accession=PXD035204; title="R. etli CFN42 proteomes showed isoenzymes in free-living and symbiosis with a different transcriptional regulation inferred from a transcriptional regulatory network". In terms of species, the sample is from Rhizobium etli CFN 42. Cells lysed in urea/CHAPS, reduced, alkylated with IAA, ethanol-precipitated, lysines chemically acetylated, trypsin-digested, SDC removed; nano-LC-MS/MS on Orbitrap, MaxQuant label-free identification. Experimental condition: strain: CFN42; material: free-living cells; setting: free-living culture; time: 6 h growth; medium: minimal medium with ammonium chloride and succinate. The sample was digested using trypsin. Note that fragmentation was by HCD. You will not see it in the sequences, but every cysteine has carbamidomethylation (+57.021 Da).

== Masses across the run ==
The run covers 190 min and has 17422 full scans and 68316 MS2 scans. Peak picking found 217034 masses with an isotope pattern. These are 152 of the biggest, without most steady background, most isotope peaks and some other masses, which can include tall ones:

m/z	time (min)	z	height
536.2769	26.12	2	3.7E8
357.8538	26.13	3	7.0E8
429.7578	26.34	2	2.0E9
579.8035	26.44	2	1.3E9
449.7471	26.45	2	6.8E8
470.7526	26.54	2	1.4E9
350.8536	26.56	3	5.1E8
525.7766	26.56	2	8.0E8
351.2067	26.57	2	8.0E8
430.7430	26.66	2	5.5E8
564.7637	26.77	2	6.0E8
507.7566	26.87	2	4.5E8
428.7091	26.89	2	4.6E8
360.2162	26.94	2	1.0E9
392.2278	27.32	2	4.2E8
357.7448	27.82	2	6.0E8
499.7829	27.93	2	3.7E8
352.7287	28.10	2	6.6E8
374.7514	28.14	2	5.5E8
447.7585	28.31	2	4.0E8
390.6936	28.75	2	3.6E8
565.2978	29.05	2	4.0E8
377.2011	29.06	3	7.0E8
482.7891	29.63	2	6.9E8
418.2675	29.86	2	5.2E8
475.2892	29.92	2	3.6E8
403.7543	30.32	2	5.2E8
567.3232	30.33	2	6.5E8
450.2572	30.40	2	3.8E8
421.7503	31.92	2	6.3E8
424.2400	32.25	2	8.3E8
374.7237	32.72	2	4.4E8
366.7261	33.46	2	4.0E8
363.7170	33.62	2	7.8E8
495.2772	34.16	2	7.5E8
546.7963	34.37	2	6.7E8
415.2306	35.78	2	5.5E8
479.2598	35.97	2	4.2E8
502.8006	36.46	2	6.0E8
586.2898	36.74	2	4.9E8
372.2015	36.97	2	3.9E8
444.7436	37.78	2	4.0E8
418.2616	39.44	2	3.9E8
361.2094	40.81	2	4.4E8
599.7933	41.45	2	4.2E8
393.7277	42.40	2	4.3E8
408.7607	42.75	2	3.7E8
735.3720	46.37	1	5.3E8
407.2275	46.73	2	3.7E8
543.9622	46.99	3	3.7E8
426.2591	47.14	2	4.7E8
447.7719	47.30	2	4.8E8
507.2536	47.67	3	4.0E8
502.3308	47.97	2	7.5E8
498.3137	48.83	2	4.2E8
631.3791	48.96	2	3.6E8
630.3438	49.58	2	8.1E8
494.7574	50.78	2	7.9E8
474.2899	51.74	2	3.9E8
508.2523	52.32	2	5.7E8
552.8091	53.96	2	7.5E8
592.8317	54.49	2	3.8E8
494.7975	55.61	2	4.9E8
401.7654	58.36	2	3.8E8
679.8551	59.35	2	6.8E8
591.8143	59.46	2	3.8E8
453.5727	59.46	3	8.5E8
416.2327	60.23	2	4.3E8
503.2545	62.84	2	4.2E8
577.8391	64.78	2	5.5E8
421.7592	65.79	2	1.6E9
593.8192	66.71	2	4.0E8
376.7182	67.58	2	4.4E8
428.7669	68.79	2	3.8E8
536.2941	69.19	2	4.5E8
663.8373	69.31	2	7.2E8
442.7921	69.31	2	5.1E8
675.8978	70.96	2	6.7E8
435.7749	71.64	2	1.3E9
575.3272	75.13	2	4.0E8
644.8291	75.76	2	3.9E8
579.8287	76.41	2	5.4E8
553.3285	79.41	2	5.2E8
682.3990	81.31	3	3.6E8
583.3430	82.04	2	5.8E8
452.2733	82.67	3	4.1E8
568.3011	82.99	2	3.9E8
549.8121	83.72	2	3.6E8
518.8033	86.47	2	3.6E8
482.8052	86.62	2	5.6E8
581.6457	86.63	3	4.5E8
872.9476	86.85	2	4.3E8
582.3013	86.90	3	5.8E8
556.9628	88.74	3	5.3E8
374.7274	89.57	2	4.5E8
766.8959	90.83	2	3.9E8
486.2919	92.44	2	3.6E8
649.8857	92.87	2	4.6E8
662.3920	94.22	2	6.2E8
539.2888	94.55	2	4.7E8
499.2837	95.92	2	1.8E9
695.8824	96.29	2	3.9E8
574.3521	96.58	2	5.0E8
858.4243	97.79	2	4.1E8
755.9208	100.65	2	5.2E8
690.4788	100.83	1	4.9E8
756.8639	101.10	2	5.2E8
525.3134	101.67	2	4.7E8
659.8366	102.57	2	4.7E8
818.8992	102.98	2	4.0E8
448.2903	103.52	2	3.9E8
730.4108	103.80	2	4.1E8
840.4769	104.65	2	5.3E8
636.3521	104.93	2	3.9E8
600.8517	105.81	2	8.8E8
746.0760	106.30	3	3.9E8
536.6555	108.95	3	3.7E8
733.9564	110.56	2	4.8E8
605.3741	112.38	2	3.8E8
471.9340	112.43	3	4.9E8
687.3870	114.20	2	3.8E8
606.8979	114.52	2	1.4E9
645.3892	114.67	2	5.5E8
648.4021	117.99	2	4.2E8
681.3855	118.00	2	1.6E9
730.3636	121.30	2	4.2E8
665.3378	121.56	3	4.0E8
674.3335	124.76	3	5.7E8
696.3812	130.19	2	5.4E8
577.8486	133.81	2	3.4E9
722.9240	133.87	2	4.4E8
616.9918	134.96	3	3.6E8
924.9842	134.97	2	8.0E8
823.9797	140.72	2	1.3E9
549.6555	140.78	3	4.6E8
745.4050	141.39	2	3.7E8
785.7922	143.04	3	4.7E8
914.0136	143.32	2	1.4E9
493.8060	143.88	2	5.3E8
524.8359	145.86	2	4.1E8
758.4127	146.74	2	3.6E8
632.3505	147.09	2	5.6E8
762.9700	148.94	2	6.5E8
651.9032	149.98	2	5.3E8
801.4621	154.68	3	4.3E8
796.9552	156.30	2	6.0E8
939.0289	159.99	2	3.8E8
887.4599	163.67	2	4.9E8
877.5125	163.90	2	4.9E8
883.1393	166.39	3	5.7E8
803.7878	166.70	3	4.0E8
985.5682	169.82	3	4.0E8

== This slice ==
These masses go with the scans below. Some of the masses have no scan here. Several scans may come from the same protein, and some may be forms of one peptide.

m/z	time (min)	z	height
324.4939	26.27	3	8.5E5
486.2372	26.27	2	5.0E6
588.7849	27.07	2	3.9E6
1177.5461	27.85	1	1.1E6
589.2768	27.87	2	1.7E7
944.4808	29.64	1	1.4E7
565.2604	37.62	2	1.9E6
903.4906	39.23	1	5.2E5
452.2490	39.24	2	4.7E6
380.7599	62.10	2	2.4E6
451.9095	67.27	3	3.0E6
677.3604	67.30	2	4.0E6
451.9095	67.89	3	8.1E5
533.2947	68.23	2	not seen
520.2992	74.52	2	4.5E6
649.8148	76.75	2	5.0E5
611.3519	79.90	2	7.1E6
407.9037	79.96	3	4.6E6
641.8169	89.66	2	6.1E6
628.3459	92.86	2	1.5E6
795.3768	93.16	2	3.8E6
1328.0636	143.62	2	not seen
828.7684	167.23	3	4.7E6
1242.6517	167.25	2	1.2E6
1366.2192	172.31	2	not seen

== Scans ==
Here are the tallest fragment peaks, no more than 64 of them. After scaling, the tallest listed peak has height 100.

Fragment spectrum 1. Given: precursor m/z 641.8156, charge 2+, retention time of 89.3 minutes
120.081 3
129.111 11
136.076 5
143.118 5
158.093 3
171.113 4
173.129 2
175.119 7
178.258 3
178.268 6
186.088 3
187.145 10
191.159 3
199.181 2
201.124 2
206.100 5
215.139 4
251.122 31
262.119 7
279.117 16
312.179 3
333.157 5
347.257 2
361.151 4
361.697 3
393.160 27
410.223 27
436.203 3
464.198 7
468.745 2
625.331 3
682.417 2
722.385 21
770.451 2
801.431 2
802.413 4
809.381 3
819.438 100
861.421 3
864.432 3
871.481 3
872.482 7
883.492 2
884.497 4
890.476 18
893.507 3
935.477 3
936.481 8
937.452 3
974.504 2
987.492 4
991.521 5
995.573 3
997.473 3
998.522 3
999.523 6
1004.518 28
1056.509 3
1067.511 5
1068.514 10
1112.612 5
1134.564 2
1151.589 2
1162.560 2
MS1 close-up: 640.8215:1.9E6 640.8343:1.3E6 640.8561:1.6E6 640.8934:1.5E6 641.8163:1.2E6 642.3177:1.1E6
Possible identities:
1) MFNAPPSTVYR (0.99)
Marked peaks: y7 819.438, a2 251.122, y9 1004.518, b3 393.160, y7(2+) 410.223, y6 722.385, y8 890.476, b2 279.117, internal FN 262.119, y1 175.119, b4 464.198, internal FNA 333.157, imm. Y 136.076, y7-NH3 802.413, y9-NH3 987.492, internal NA 186.088, imm. F 120.081, y1-NH3 158.093, y6(2+) 361.697, a4 436.203, y5 625.331, y10 1151.589, internal TV-CO 173.129, internal TV 201.124, y10-NH3 1134.564, y7-H2O 801.431

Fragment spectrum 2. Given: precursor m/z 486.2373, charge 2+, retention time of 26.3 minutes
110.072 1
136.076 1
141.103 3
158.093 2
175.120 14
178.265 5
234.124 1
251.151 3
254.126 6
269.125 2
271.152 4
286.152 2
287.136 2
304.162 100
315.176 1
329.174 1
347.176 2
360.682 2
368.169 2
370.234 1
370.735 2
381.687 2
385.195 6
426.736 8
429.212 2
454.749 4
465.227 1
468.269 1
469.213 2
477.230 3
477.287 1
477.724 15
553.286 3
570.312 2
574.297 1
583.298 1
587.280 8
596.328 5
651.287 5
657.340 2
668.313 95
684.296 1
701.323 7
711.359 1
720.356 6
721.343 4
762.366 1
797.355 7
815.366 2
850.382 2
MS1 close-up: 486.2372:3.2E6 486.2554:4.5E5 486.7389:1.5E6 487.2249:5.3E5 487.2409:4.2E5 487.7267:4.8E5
Possible identities:
1) NRNPADER (0.99)
Marked peaks: y2 304.162, b6 668.313, parent-NH3(2+) 477.724, y1 175.120, y5 587.280, y6 701.323, b7 797.355, b3 385.195, b2-NH3 254.126, b6-NH3 651.287, b2 271.152, b5 553.286, parent-H2O(2+) 477.230, y7(2+) 429.212, y2-NH3 287.136, b3-NH3 368.169, y2-H2O 286.152, y1-NH3 158.093, y6-NH3 684.296, b4-NH3 465.227

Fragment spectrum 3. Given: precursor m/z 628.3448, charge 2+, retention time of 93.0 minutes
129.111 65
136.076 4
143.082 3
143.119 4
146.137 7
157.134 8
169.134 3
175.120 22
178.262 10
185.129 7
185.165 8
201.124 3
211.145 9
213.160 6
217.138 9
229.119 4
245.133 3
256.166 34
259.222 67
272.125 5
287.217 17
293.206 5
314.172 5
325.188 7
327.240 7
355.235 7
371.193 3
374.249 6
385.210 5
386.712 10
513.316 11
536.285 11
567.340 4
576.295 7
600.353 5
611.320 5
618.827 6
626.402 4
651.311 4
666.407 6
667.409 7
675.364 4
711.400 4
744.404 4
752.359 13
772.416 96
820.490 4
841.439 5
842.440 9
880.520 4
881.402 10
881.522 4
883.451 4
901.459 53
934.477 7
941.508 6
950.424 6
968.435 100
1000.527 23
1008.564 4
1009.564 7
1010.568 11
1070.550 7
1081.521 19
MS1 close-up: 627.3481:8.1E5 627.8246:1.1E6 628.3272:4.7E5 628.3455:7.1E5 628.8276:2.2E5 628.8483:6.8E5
Possible identities:
1) AALVEPVACVAR (0.99)
Marked peaks: y7 772.416, y8 901.459, b3 256.166, y9 1000.527, y1 175.120, y7(2+) 386.712, b4 355.235, y5 576.295, a4 327.240, y8-H2O 883.451, y6 675.364, b2 143.082

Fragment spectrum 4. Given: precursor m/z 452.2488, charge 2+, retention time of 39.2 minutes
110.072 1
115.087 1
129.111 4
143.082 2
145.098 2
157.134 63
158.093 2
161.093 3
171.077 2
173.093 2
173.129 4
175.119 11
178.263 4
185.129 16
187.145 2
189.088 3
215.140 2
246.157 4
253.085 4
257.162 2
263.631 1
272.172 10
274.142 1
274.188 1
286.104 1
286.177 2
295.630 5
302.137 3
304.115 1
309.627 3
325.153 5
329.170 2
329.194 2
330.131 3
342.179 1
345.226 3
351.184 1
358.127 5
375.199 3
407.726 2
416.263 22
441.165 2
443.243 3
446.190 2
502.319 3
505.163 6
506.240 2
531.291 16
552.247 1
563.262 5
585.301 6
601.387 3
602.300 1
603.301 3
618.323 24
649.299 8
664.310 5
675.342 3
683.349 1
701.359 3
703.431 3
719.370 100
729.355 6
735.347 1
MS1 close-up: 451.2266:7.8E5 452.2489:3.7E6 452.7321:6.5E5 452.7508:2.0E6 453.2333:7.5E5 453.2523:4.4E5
Possible identities:
1) AITSDAAVR (0.99)
Marked peaks: y7 719.370, a2 157.134, y6 618.323, y4 416.263, b2 185.129, y5 531.291, y1 175.119, internal TS-CO 161.093, y7-H2O 701.359, y3 345.226, internal TS 189.088, parent-H2O(2+) 443.243, b3 286.177, y8-H2O(2+) 407.726, y1-NH3 158.093, y2-NH3 257.162, internal AA 143.082, internal IT 215.140, internal TS-H2O 171.077, internal IT-CO 187.145, y7-H2O(2+) 351.184, internal TSD-H2O 286.104, y2 274.188, internal TSD 304.115, internal AA-CO 115.087

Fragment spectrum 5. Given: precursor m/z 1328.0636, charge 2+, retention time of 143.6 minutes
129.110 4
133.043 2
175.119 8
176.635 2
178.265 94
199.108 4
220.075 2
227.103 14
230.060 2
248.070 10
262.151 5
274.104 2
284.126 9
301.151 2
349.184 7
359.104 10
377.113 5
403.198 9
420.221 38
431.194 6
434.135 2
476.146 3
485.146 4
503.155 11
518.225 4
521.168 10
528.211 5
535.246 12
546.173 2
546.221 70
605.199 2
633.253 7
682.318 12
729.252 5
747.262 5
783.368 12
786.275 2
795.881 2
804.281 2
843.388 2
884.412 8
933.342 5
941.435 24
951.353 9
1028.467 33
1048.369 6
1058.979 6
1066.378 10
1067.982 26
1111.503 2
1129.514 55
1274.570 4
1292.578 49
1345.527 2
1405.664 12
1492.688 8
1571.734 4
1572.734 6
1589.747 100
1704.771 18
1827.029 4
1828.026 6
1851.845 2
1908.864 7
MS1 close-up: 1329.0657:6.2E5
Possible identities:
1) CSEGSPEGFDPSLYTSGTTFDASSR (0.99)
Marked peaks: y15 1589.747, internal PEGFD 546.221, y11 1129.514, y12 1292.578, y4 420.221, y10 1028.467, y20(2+) 1067.982, y9 941.435, y16 1704.771, internal PE 227.103, y13 1405.664, y5 535.246, y7 783.368, y6 682.318, b5-H2O 503.155, b3-H2O 359.104, b10 1066.378, b2 248.070, b5 521.168, internal PEG 284.126, b9 951.353, y4-NH3 403.198, y14 1492.688, y1 175.119, y8 884.412, y3 349.184, y18 1908.864, b10-H2O 1048.369, y20-H2O(2+) 1058.979, y15-H2O M+1 1572.734, internal PEGF 431.194, b9-H2O 933.342, b7-H2O 729.252, y2 262.151, b7 747.262, b3 377.113, y15-H2O 1571.734, y5-NH3 518.225, internal PE-CO 199.108, y12-H2O 1274.570, y21(2+) 1111.503, b8-H2O 786.275, b8 804.281, b4 434.135, internal SEG 274.104, b2-H2O 230.060, y17 1851.845, a1 133.043, b13-H2O 1345.527, a2 220.075

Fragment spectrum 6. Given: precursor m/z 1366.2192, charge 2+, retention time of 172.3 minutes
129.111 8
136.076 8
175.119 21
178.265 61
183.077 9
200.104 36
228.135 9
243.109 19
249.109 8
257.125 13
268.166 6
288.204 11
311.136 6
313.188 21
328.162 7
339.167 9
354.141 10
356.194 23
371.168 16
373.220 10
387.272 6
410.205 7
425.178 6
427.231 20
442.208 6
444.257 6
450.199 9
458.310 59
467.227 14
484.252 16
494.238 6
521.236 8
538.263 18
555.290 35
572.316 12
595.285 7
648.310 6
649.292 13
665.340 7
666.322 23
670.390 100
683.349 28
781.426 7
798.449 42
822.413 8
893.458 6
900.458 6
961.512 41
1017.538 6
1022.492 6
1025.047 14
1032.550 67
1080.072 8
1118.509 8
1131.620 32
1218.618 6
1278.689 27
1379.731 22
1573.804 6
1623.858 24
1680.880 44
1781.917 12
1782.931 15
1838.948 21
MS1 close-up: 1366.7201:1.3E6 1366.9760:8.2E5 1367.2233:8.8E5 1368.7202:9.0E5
Possible identities:
1) AQLNQQPLGTGPFTFVAYQPDAVIR (0.99)
Marked peaks: y6 670.390, y9 1032.550, y4 458.310, y15 1680.880, y7 798.449, y8 961.512, b2 200.104, b5 555.290, y10 1131.620, b6 683.349, y11 1278.689, y14 1623.858, b6-NH3 666.322, internal QLN 356.194, y12 1379.731, y1 175.119, y17 1838.948, b3 313.188, b4 427.231, internal NQ 243.109, b5-NH3 538.263, internal NQQ 371.168, internal QLNQ 484.252, y16 M+1 1782.931, y19(2+) 1025.047, internal QQ 257.125, y16 1781.917, y2 288.204, b2-NH3 183.077, internal LN 228.135, y20-H2O(2+) 1080.072, imm. Y 136.076, b6-H2O 665.340, y7-NH3 781.426, b4-NH3 410.205, y3 387.272, internal PLG 268.166

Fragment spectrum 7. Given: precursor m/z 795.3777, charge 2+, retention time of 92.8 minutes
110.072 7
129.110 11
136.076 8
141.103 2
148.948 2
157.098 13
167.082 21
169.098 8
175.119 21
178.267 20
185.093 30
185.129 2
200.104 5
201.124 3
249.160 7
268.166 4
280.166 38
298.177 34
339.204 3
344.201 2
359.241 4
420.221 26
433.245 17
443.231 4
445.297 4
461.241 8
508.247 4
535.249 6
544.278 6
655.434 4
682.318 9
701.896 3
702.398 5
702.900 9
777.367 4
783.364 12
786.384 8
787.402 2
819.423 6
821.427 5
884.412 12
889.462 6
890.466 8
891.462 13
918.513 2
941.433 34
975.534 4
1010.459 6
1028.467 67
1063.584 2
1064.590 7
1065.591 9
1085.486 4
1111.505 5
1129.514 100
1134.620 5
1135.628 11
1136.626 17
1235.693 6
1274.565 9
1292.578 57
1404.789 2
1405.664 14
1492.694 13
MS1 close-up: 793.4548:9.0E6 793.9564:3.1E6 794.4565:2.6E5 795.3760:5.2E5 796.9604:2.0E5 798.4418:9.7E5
Relative to scan 5, this peptide measures about 1065.37 Da lighter. The peaks in common include that scan's y7, y8, y9, y10, y11, y12, y13 and y14.
Possible identities:
1) PSLYTSGTTFDASSR (0.99)
Marked peaks: y11 1129.514, y10 1028.467, y12 1292.578, b3-H2O 280.166, b3 298.177, y9 941.433, b2 185.093, y4 420.221, b2-H2O 167.082, y1 175.119, a4 433.245, y13 1405.664, y14 1492.694, a2 157.098, y8 884.412, y7 783.364, y6 682.318, y12-H2O 1274.565, imm. Y 136.076, b4 461.241, y10-H2O 1010.459, y5 535.249, b5-H2O 544.278, y11-H2O 1111.505, b4-H2O 443.231, internal SL 201.124

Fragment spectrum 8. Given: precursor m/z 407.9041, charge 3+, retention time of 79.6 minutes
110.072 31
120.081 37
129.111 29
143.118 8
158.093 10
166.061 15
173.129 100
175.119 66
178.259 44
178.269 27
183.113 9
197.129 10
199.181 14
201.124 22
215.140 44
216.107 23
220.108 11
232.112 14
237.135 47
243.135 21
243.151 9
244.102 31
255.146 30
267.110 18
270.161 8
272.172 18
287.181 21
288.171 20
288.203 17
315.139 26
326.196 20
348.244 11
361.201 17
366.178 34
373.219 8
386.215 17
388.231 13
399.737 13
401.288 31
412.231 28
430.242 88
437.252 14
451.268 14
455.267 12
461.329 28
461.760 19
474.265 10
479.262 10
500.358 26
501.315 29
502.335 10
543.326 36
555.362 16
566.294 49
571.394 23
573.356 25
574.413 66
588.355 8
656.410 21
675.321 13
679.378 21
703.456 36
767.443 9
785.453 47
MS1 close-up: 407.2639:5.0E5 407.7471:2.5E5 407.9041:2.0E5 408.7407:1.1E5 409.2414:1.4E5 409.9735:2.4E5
Possible identities:
1) SIVHEIIGTPR (0.99)
Marked peaks: a2 173.129, y4 430.242, y1 175.119, b5 566.294, y7 785.453, y5 543.326, internal VHE 366.178, imm. H 110.072, y2-NH3 255.146, y4-H2O 412.231, b2 201.124, y6 656.410, b6 679.378, y8(2+) 461.760, y2 272.172, b4 437.252, internal IVHE 479.262, y1-NH3 158.093, b2-H2O 183.113, y7-H2O 767.443, y3 373.219

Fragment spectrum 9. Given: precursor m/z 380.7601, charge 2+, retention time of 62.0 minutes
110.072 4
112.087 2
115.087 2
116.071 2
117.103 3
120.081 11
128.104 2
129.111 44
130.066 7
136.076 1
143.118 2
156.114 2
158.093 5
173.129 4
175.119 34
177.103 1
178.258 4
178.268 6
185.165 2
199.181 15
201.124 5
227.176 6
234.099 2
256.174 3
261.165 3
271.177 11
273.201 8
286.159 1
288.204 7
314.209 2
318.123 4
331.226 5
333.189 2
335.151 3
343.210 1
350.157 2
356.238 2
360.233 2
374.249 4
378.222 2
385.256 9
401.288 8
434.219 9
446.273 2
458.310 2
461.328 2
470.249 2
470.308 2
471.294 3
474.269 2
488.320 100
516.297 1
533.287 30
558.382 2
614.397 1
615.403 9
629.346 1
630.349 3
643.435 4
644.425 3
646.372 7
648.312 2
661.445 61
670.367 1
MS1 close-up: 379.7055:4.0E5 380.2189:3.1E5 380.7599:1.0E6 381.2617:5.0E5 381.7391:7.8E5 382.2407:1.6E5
Possible identities: no reliable match

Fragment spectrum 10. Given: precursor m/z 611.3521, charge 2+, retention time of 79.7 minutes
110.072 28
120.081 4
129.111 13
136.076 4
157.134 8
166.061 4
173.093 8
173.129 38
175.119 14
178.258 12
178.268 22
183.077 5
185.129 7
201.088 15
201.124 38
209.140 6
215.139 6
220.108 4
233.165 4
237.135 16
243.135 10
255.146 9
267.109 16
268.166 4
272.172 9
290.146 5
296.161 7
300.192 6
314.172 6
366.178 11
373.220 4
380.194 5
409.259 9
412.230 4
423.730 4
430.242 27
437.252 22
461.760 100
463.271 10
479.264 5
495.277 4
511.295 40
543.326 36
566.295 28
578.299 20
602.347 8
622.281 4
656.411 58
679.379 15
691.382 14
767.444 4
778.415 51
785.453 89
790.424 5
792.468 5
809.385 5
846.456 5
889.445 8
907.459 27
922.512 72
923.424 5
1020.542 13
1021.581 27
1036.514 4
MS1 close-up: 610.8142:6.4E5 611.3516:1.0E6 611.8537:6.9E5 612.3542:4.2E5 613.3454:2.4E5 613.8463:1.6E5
The same neutral mass as scan 8, at another charge and at about the same time. Shared peaks include scan 8's y1, y2, y3, y4, y5, y6, y7 and y8(2+).
Possible identities:
1) SIVHEIIGTPR (0.99)
Marked peaks: y8(2+) 461.760, y7 785.453, y8 922.512, y6 656.411, y9(2+) 511.295, a2 173.129, b2 201.124, y5 543.326, imm. H 110.072, b5 566.295, y9 1021.581, y4 430.242, b4 437.252, internal VH 237.135, internal HE 267.109, b6 679.379, y1 175.119, internal VHE 366.178, internal EI 243.135, y2 272.172, a4 409.259, y2-NH3 255.146, parent-H2O(2+) 602.347, internal EI-CO 215.139, internal VH-CO 209.140, b3 300.192, internal HEI 380.194, b7 792.468, internal IVHE 479.264, y7-H2O 767.444, y3 373.220, y4-H2O 412.230

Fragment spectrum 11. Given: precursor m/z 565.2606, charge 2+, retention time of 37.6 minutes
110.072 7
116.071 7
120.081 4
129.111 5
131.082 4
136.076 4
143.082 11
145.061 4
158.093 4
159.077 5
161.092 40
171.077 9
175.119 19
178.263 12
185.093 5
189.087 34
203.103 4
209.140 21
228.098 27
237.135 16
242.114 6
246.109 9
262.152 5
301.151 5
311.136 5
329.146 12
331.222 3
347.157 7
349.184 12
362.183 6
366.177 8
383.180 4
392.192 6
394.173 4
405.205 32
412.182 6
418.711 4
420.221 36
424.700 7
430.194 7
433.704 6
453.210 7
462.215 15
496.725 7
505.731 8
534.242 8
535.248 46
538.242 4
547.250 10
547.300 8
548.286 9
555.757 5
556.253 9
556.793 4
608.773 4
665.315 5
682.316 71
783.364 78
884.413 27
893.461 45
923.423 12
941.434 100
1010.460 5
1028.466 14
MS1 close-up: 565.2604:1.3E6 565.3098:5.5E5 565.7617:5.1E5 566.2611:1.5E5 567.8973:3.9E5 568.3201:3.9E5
Against scan 7, the neutral mass is about 460.23 Da lighter. Recurring here: that scan's y1, y4, y5, y6, y7, y8, y9 and y10.
Possible identities:
1) TSGTTFDASSR (0.99)
Marked peaks: y9 941.434, y7 783.364, y6 682.316, y5 535.248, a2 161.092, y4 420.221, b2 189.087, y8 884.413, b3-H2O 228.098, y1 175.119, y9-H2O(2+) 462.215, y10 1028.466, b4-H2O 329.146, y3 349.184, y9-H2O 923.423, parent-H2O(2+) 556.253, b2-H2O 171.077, b3 246.109, y10-H2O(2+) 505.731, b5-H2O 430.194, b4 347.157, y8-H2O(2+) 433.704, y10-H2O 1010.460, internal TT-H2O 185.093, y2 262.152, internal GT 159.077, internal SG 145.061, y1-NH3 158.093, imm. F 120.081, internal GT-CO 131.082, y7-H2O(2+) 383.180, internal TT 203.103

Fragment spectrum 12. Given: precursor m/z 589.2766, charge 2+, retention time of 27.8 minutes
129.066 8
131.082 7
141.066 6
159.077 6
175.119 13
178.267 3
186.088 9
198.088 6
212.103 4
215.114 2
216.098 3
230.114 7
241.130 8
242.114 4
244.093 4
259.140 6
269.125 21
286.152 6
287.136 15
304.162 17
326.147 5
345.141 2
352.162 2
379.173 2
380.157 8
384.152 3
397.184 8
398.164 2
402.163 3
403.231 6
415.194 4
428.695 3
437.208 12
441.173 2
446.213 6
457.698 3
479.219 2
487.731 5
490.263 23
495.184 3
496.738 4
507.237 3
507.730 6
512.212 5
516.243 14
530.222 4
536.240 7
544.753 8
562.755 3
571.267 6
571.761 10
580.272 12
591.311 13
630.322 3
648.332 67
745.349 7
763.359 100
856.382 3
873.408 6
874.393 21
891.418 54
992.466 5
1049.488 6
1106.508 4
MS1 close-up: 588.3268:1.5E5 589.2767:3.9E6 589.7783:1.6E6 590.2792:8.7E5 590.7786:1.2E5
Possible identities:
1) AGGTQN(+0.98)GTSVER (0.99)
Marked peaks: y7 763.359, y6 648.332, y8 891.418, y4 490.263, b10 874.393, b4-H2O 269.125, y2 304.162, b4 287.136, y10-H2O(2+) 516.243, y1 175.119, y5 591.311, parent-H2O(2+) 580.272, y8-H2O(2+) 437.208, b3 186.088, y11-H2O(2+) 544.753, b5-H2O 397.184, b2 129.066, internal TQ 230.114, y7-H2O 745.349, internal GT-CO 131.082, y3 403.231, y10 1049.488, y8(2+) 446.213, y2-H2O 286.152, y8-H2O 873.408, internal GGT-H2O 198.088, internal GT-H2O 141.066, internal GT 159.077, a4 259.140, y9-H2O(2+) 487.731, y9 992.466, b6-H2O 512.212, b5 415.194, y11 1106.508, y9(2+) 496.738, internal TQ-H2O 212.103, internal QN(+0.98) 244.093, b6 530.222, internal GTQN(+0.98) 402.163, internal GGT 216.098, y6-H2O 630.322, b10-H2O 856.382, internal TQN(+0.98) 345.141, b5-NH3 398.164

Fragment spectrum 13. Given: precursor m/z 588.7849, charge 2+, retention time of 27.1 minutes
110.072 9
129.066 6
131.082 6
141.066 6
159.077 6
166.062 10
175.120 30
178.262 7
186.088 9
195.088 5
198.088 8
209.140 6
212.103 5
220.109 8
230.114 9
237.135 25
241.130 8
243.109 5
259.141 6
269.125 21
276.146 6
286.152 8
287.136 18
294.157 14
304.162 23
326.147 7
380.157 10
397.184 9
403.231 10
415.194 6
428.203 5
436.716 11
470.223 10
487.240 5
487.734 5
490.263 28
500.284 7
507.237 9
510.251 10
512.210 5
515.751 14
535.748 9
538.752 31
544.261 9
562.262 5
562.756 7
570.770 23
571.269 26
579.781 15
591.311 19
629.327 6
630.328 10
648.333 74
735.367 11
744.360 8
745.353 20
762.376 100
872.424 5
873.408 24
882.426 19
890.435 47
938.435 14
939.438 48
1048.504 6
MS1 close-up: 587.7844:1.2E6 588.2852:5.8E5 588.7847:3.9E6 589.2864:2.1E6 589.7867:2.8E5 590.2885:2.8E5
Compared with scan 12, the neutral mass is about 0.98 Da lighter. Shared peaks include scan 12's b4, b5, y1, y2, y3, y4, y5 and y6. Shifted by that mass: scan 12's b10 to 873.408, y7 to 762.376, y8 to 890.435, y10 to 1048.504.
Possible identities:
1) AGGTQNGTSVER (0.99)
Marked peaks: y7 762.376, y6 648.333, y8 890.435, y1 175.120, y4 490.263, b10 873.408, y2 304.162, b4-H2O 269.125, y7-NH3 745.353, y5 591.311, b4 287.136, parent-H2O(2+) 579.781, y10-H2O(2+) 515.751, y8-H2O(2+) 436.716, y6-H2O 630.328, y3 403.231, b5-H2O 397.184, internal TQ 230.114, b3 186.088, y11-H2O(2+) 544.261, y7-H2O 744.360, y2-H2O 286.152, internal GT 159.077, b5 415.194, b2 129.066, internal GT-CO 131.082, internal GT-H2O 141.066, a4 259.141, y10 1048.504, internal QN 243.109, b6-NH3 512.210, y8-H2O 872.424, y9-H2O(2+) 487.240, y9-NH3(2+) 487.734, internal TQ-H2O 212.103
Probably mixed in: VHGHDEPIDR, 2+, precursor 587.78. Ions: b2 237.135, b3 294.157, y4 500.284, y5 629.327, y8 938.435

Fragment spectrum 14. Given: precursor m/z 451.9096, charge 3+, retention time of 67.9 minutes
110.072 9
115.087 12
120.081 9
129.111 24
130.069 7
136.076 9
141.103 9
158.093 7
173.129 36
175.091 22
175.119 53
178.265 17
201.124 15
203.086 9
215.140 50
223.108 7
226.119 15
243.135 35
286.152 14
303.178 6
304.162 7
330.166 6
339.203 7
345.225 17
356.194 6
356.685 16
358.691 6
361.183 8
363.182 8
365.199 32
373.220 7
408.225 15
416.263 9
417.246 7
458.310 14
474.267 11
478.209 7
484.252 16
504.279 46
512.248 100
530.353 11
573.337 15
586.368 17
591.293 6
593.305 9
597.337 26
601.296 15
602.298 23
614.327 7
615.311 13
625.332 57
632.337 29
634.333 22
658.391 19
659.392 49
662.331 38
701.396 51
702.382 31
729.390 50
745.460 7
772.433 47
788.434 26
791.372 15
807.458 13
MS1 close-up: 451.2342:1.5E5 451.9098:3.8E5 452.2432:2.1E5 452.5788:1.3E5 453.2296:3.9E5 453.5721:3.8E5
Possible identities:
1) REPELPQSLER (0.99)
Marked peaks: b4 512.248, b5 625.332, y1 175.119, y6 729.390, y4 504.279, y6(2+) 365.199, y5 632.337, a5 597.337, y6-NH3(2+) 356.685, a4 484.252, b2 286.152, y5-NH3 615.311, y5-H2O 614.327, y2 304.162, y1-NH3 158.093, y3 417.246, internal LPQ 339.203, internal SLE 330.166, y6-H2O(2+) 356.194
Probably mixed in: IEAIDMGR, 2+, precursor 452.73. Ions: b2 243.135, y3 363.182, y4 478.209, y5 591.293, y6 662.331, y7 791.372

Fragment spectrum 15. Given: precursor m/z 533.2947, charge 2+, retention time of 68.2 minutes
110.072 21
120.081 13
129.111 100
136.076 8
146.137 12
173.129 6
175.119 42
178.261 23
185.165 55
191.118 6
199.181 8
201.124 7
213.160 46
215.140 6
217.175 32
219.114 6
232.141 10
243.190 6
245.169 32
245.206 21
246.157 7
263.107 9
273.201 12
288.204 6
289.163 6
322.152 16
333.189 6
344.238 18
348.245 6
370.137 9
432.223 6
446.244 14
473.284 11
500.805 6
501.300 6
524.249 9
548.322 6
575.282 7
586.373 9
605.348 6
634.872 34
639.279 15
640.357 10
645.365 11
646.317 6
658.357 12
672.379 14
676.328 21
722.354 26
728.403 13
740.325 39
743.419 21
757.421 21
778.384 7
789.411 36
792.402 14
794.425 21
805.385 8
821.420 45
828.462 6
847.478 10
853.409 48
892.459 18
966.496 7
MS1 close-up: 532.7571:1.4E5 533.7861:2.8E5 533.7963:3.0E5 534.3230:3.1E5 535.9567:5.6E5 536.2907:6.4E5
Possible identities: no peptide assigned

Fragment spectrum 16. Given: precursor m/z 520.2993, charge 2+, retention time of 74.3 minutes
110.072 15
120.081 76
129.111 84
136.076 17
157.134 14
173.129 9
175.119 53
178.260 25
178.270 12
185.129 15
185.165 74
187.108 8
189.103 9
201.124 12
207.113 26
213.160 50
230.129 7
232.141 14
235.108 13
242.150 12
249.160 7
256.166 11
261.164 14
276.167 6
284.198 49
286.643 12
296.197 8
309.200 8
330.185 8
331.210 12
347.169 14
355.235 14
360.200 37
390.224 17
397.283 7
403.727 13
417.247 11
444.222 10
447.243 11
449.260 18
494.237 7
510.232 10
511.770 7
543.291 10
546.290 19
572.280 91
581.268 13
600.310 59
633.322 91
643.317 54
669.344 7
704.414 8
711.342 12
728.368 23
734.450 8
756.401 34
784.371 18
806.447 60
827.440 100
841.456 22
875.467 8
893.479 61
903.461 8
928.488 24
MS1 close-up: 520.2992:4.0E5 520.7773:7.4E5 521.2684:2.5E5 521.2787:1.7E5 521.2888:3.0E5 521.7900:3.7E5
Possible identities:
1) LVALAPDAGGR (0.99)
Marked peaks: y9 827.440, y6 572.280, a2 185.165, y7 643.317, y1 175.119, b2 213.160, b3 284.198, y4 360.200, y8 756.401, y2 232.141, internal VALA 355.235, y6(2+) 286.643, internal ALA 256.166, b4 397.283
Probably mixed in: ISLQGPDGVR, 2+, precursor 521.29. Ions: b2 201.124, y3 331.210, y5 543.291, y6 600.310, y7 728.368, y8 841.456, y9 928.488

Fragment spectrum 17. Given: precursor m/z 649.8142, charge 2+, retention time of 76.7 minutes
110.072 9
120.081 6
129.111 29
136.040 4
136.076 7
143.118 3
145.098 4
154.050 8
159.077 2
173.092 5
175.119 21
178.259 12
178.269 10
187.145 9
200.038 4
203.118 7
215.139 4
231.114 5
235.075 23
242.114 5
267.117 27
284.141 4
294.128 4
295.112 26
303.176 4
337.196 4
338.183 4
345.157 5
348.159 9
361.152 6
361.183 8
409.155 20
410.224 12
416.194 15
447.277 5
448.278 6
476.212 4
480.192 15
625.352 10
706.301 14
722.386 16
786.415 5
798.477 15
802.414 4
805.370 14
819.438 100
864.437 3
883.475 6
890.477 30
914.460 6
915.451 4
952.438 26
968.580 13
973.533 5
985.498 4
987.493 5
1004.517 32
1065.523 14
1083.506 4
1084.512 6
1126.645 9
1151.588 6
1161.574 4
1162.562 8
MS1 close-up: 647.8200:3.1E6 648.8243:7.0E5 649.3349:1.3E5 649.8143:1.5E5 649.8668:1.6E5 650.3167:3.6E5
Against scan 1, the neutral mass is about 16.00 Da heavier. Recurring here: scan 1's y1, y6, y7, y7(2+), y8, y9 and y10. Moved by the same mass: that scan's b2 to 295.112, b3 to 409.155, b4 to 480.192.
Possible identities:
1) M(+15.99)FNAPPSTVYR (0.99)
Marked peaks: y7 819.438, y9 1004.517, y8 890.477, a2 267.117, b2 295.112, y1 175.119, b3 409.155, y6 722.386, b4 480.192, b4-CH4SO 416.194, y7(2+) 410.224, imm. Y 136.076, imm. F 120.081, y10 1151.588, b2-CH4SO 231.114, b3-CH4SO 345.157, y9-NH3 987.493, y2 338.183, y7-NH3 802.414

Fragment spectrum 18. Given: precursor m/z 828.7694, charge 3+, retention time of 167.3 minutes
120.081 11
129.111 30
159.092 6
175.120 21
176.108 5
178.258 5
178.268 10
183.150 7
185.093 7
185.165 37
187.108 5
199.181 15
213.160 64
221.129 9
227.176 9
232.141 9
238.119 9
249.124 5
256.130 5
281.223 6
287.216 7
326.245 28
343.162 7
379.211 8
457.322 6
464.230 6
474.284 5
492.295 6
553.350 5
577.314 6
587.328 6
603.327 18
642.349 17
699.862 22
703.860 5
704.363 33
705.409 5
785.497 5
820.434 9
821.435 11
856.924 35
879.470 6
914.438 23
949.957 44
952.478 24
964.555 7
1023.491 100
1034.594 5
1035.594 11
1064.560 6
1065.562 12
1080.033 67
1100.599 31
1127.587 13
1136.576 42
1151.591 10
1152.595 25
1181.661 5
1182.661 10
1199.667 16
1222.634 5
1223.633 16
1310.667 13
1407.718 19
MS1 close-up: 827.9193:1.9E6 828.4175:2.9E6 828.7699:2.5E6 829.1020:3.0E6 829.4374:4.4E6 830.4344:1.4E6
Possible identities:
1) VLIIFADAQDDRPAIQDEWLR (0.99)
Marked peaks: y17(2+) 1023.491, y18(2+) 1080.033, b2 213.160, y16(2+) 949.957, y19(2+) 1136.576, a2 185.165, y14(2+) 856.924, b3 326.245, y15(2+) 914.438, y11(2+) 699.862, y1 175.120, y4 603.327, y10(2+) 642.349, internal LI-CO 199.181, y9 1127.587, imm. F 120.081, internal LI 227.176, imm. W 159.092, y3 474.284

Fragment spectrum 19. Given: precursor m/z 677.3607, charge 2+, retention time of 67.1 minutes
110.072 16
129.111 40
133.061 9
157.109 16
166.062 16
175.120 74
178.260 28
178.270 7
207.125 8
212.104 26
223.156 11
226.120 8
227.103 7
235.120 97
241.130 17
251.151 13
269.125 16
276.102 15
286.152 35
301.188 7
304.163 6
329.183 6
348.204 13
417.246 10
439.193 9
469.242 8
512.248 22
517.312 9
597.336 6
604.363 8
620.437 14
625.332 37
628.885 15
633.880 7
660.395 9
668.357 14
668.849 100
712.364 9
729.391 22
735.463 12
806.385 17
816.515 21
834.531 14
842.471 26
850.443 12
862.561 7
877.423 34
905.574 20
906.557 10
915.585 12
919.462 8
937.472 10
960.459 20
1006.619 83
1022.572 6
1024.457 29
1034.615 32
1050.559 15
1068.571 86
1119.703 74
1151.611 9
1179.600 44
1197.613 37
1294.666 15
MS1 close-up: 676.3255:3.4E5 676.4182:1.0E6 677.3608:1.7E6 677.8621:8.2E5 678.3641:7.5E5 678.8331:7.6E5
The same neutral mass as scan 14, in a different charge state. Recurring here: scan 14's b2, b4, b5, y1, y2, y3 and y6.
Possible identities:
1) REPELPQSLER (0.99)
Marked peaks: parent-NH3(2+) 668.849, y9 1068.571, y1 175.120, b10 1179.600, b5 625.332, y10 1197.613, b2 286.152, y7 842.471, y6 729.391, b4 512.248, b2-NH3 269.125, y1-H2O 157.109, b9 1050.559, parent-H2O(2+) 668.357, b7 850.443, b8 937.472, y3 417.246, a10 1151.611, y6-NH3 712.364, internal PQ 226.120, b8(2+) 469.242, b8-H2O 919.462, internal EP 227.103, a9 1022.572, internal QSL 329.183, y2 304.163, a5 597.336

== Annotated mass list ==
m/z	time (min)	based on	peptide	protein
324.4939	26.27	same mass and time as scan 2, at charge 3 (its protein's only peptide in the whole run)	NRNPADER	Probable transcriptional regulator protein, MarR family (Q2K6N9) (rests on one peptide)
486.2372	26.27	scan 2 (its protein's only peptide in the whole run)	NRNPADER	Probable transcriptional regulator protein, MarR family (Q2K6N9) (rests on one peptide)
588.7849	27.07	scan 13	AGGTQNGTSVER	Hypothetical conserved protein (Q2K0D3)
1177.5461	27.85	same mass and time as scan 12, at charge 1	AGGTQN(+0.98)GTSVER	Hypothetical conserved protein (Q2K0D3)
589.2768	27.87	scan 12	AGGTQN(+0.98)GTSVER	Hypothetical conserved protein (Q2K0D3)
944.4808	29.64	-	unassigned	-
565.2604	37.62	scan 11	TSGTTFDASSR	dppAch1
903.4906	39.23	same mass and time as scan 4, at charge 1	AITSDAAVR	dppAch1
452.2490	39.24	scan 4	AITSDAAVR	dppAch1
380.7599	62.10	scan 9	unassigned	-
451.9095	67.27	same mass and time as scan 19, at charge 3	REPELPQSLER	DUF4174 domain-containing protein (A0AAN1BGT3)
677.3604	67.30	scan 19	REPELPQSLER	DUF4174 domain-containing protein (A0AAN1BGT3)
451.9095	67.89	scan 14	REPELPQSLER	DUF4174 domain-containing protein (A0AAN1BGT3)
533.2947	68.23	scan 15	unassigned	-
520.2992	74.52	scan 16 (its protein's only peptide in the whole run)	LVALAPDAGGR	Hypothetical conserved protein (Q2KBK8) (rests on one peptide)
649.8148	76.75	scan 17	M(+15.99)FNAPPSTVYR	Hypothetical conserved protein (Q2K0D3)
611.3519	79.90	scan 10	SIVHEIIGTPR	DUF4174 domain-containing protein (A0AAN1BGT3)
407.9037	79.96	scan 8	SIVHEIIGTPR	DUF4174 domain-containing protein (A0AAN1BGT3)
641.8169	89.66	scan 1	MFNAPPSTVYR	Hypothetical conserved protein (Q2K0D3)
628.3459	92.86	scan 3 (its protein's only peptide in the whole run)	AALVEPVACVAR	L-iditol 2-dehydrogenase protein (Q8KKS7) (rests on one peptide)
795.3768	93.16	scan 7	PSLYTSGTTFDASSR	dppAch1
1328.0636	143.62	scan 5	CSEGSPEGFDPSLYTSGTTFDASSR	dppAch1
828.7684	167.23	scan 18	VLIIFADAQDDRPAIQDEWLR	DUF4174 domain-containing protein (A0AAN1BGT3)
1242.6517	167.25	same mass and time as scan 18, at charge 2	VLIIFADAQDDRPAIQDEWLR	DUF4174 domain-containing protein (A0AAN1BGT3)
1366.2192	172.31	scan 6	AQLNQQPLGTGPFTFVAYQPDAVIR	dppAch1

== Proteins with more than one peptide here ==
- Scans 1, 12, 13 and 17: 2 peptides of Hypothetical conserved protein (RHE_PE00139, Q2K0D3). These scans cover residues 8-19 and 30-40 of its 167 residues.
- Scans 4, 5, 6, 7 and 11: 5 peptides of Dipeptide ABC transporter, substrate-binding protein (dppAch1, Q2KC86). These scans cover residues 29-53, 197-221 and 241-249 of its 531 residues.
- Scans 8, 10, 14, 18 and 19: 3 peptides of DUF4174 domain-containing protein (NXC12_CH03004, A0AAN1BGT3). These scans cover residues 4-25 and 32-52 of its 136 residues.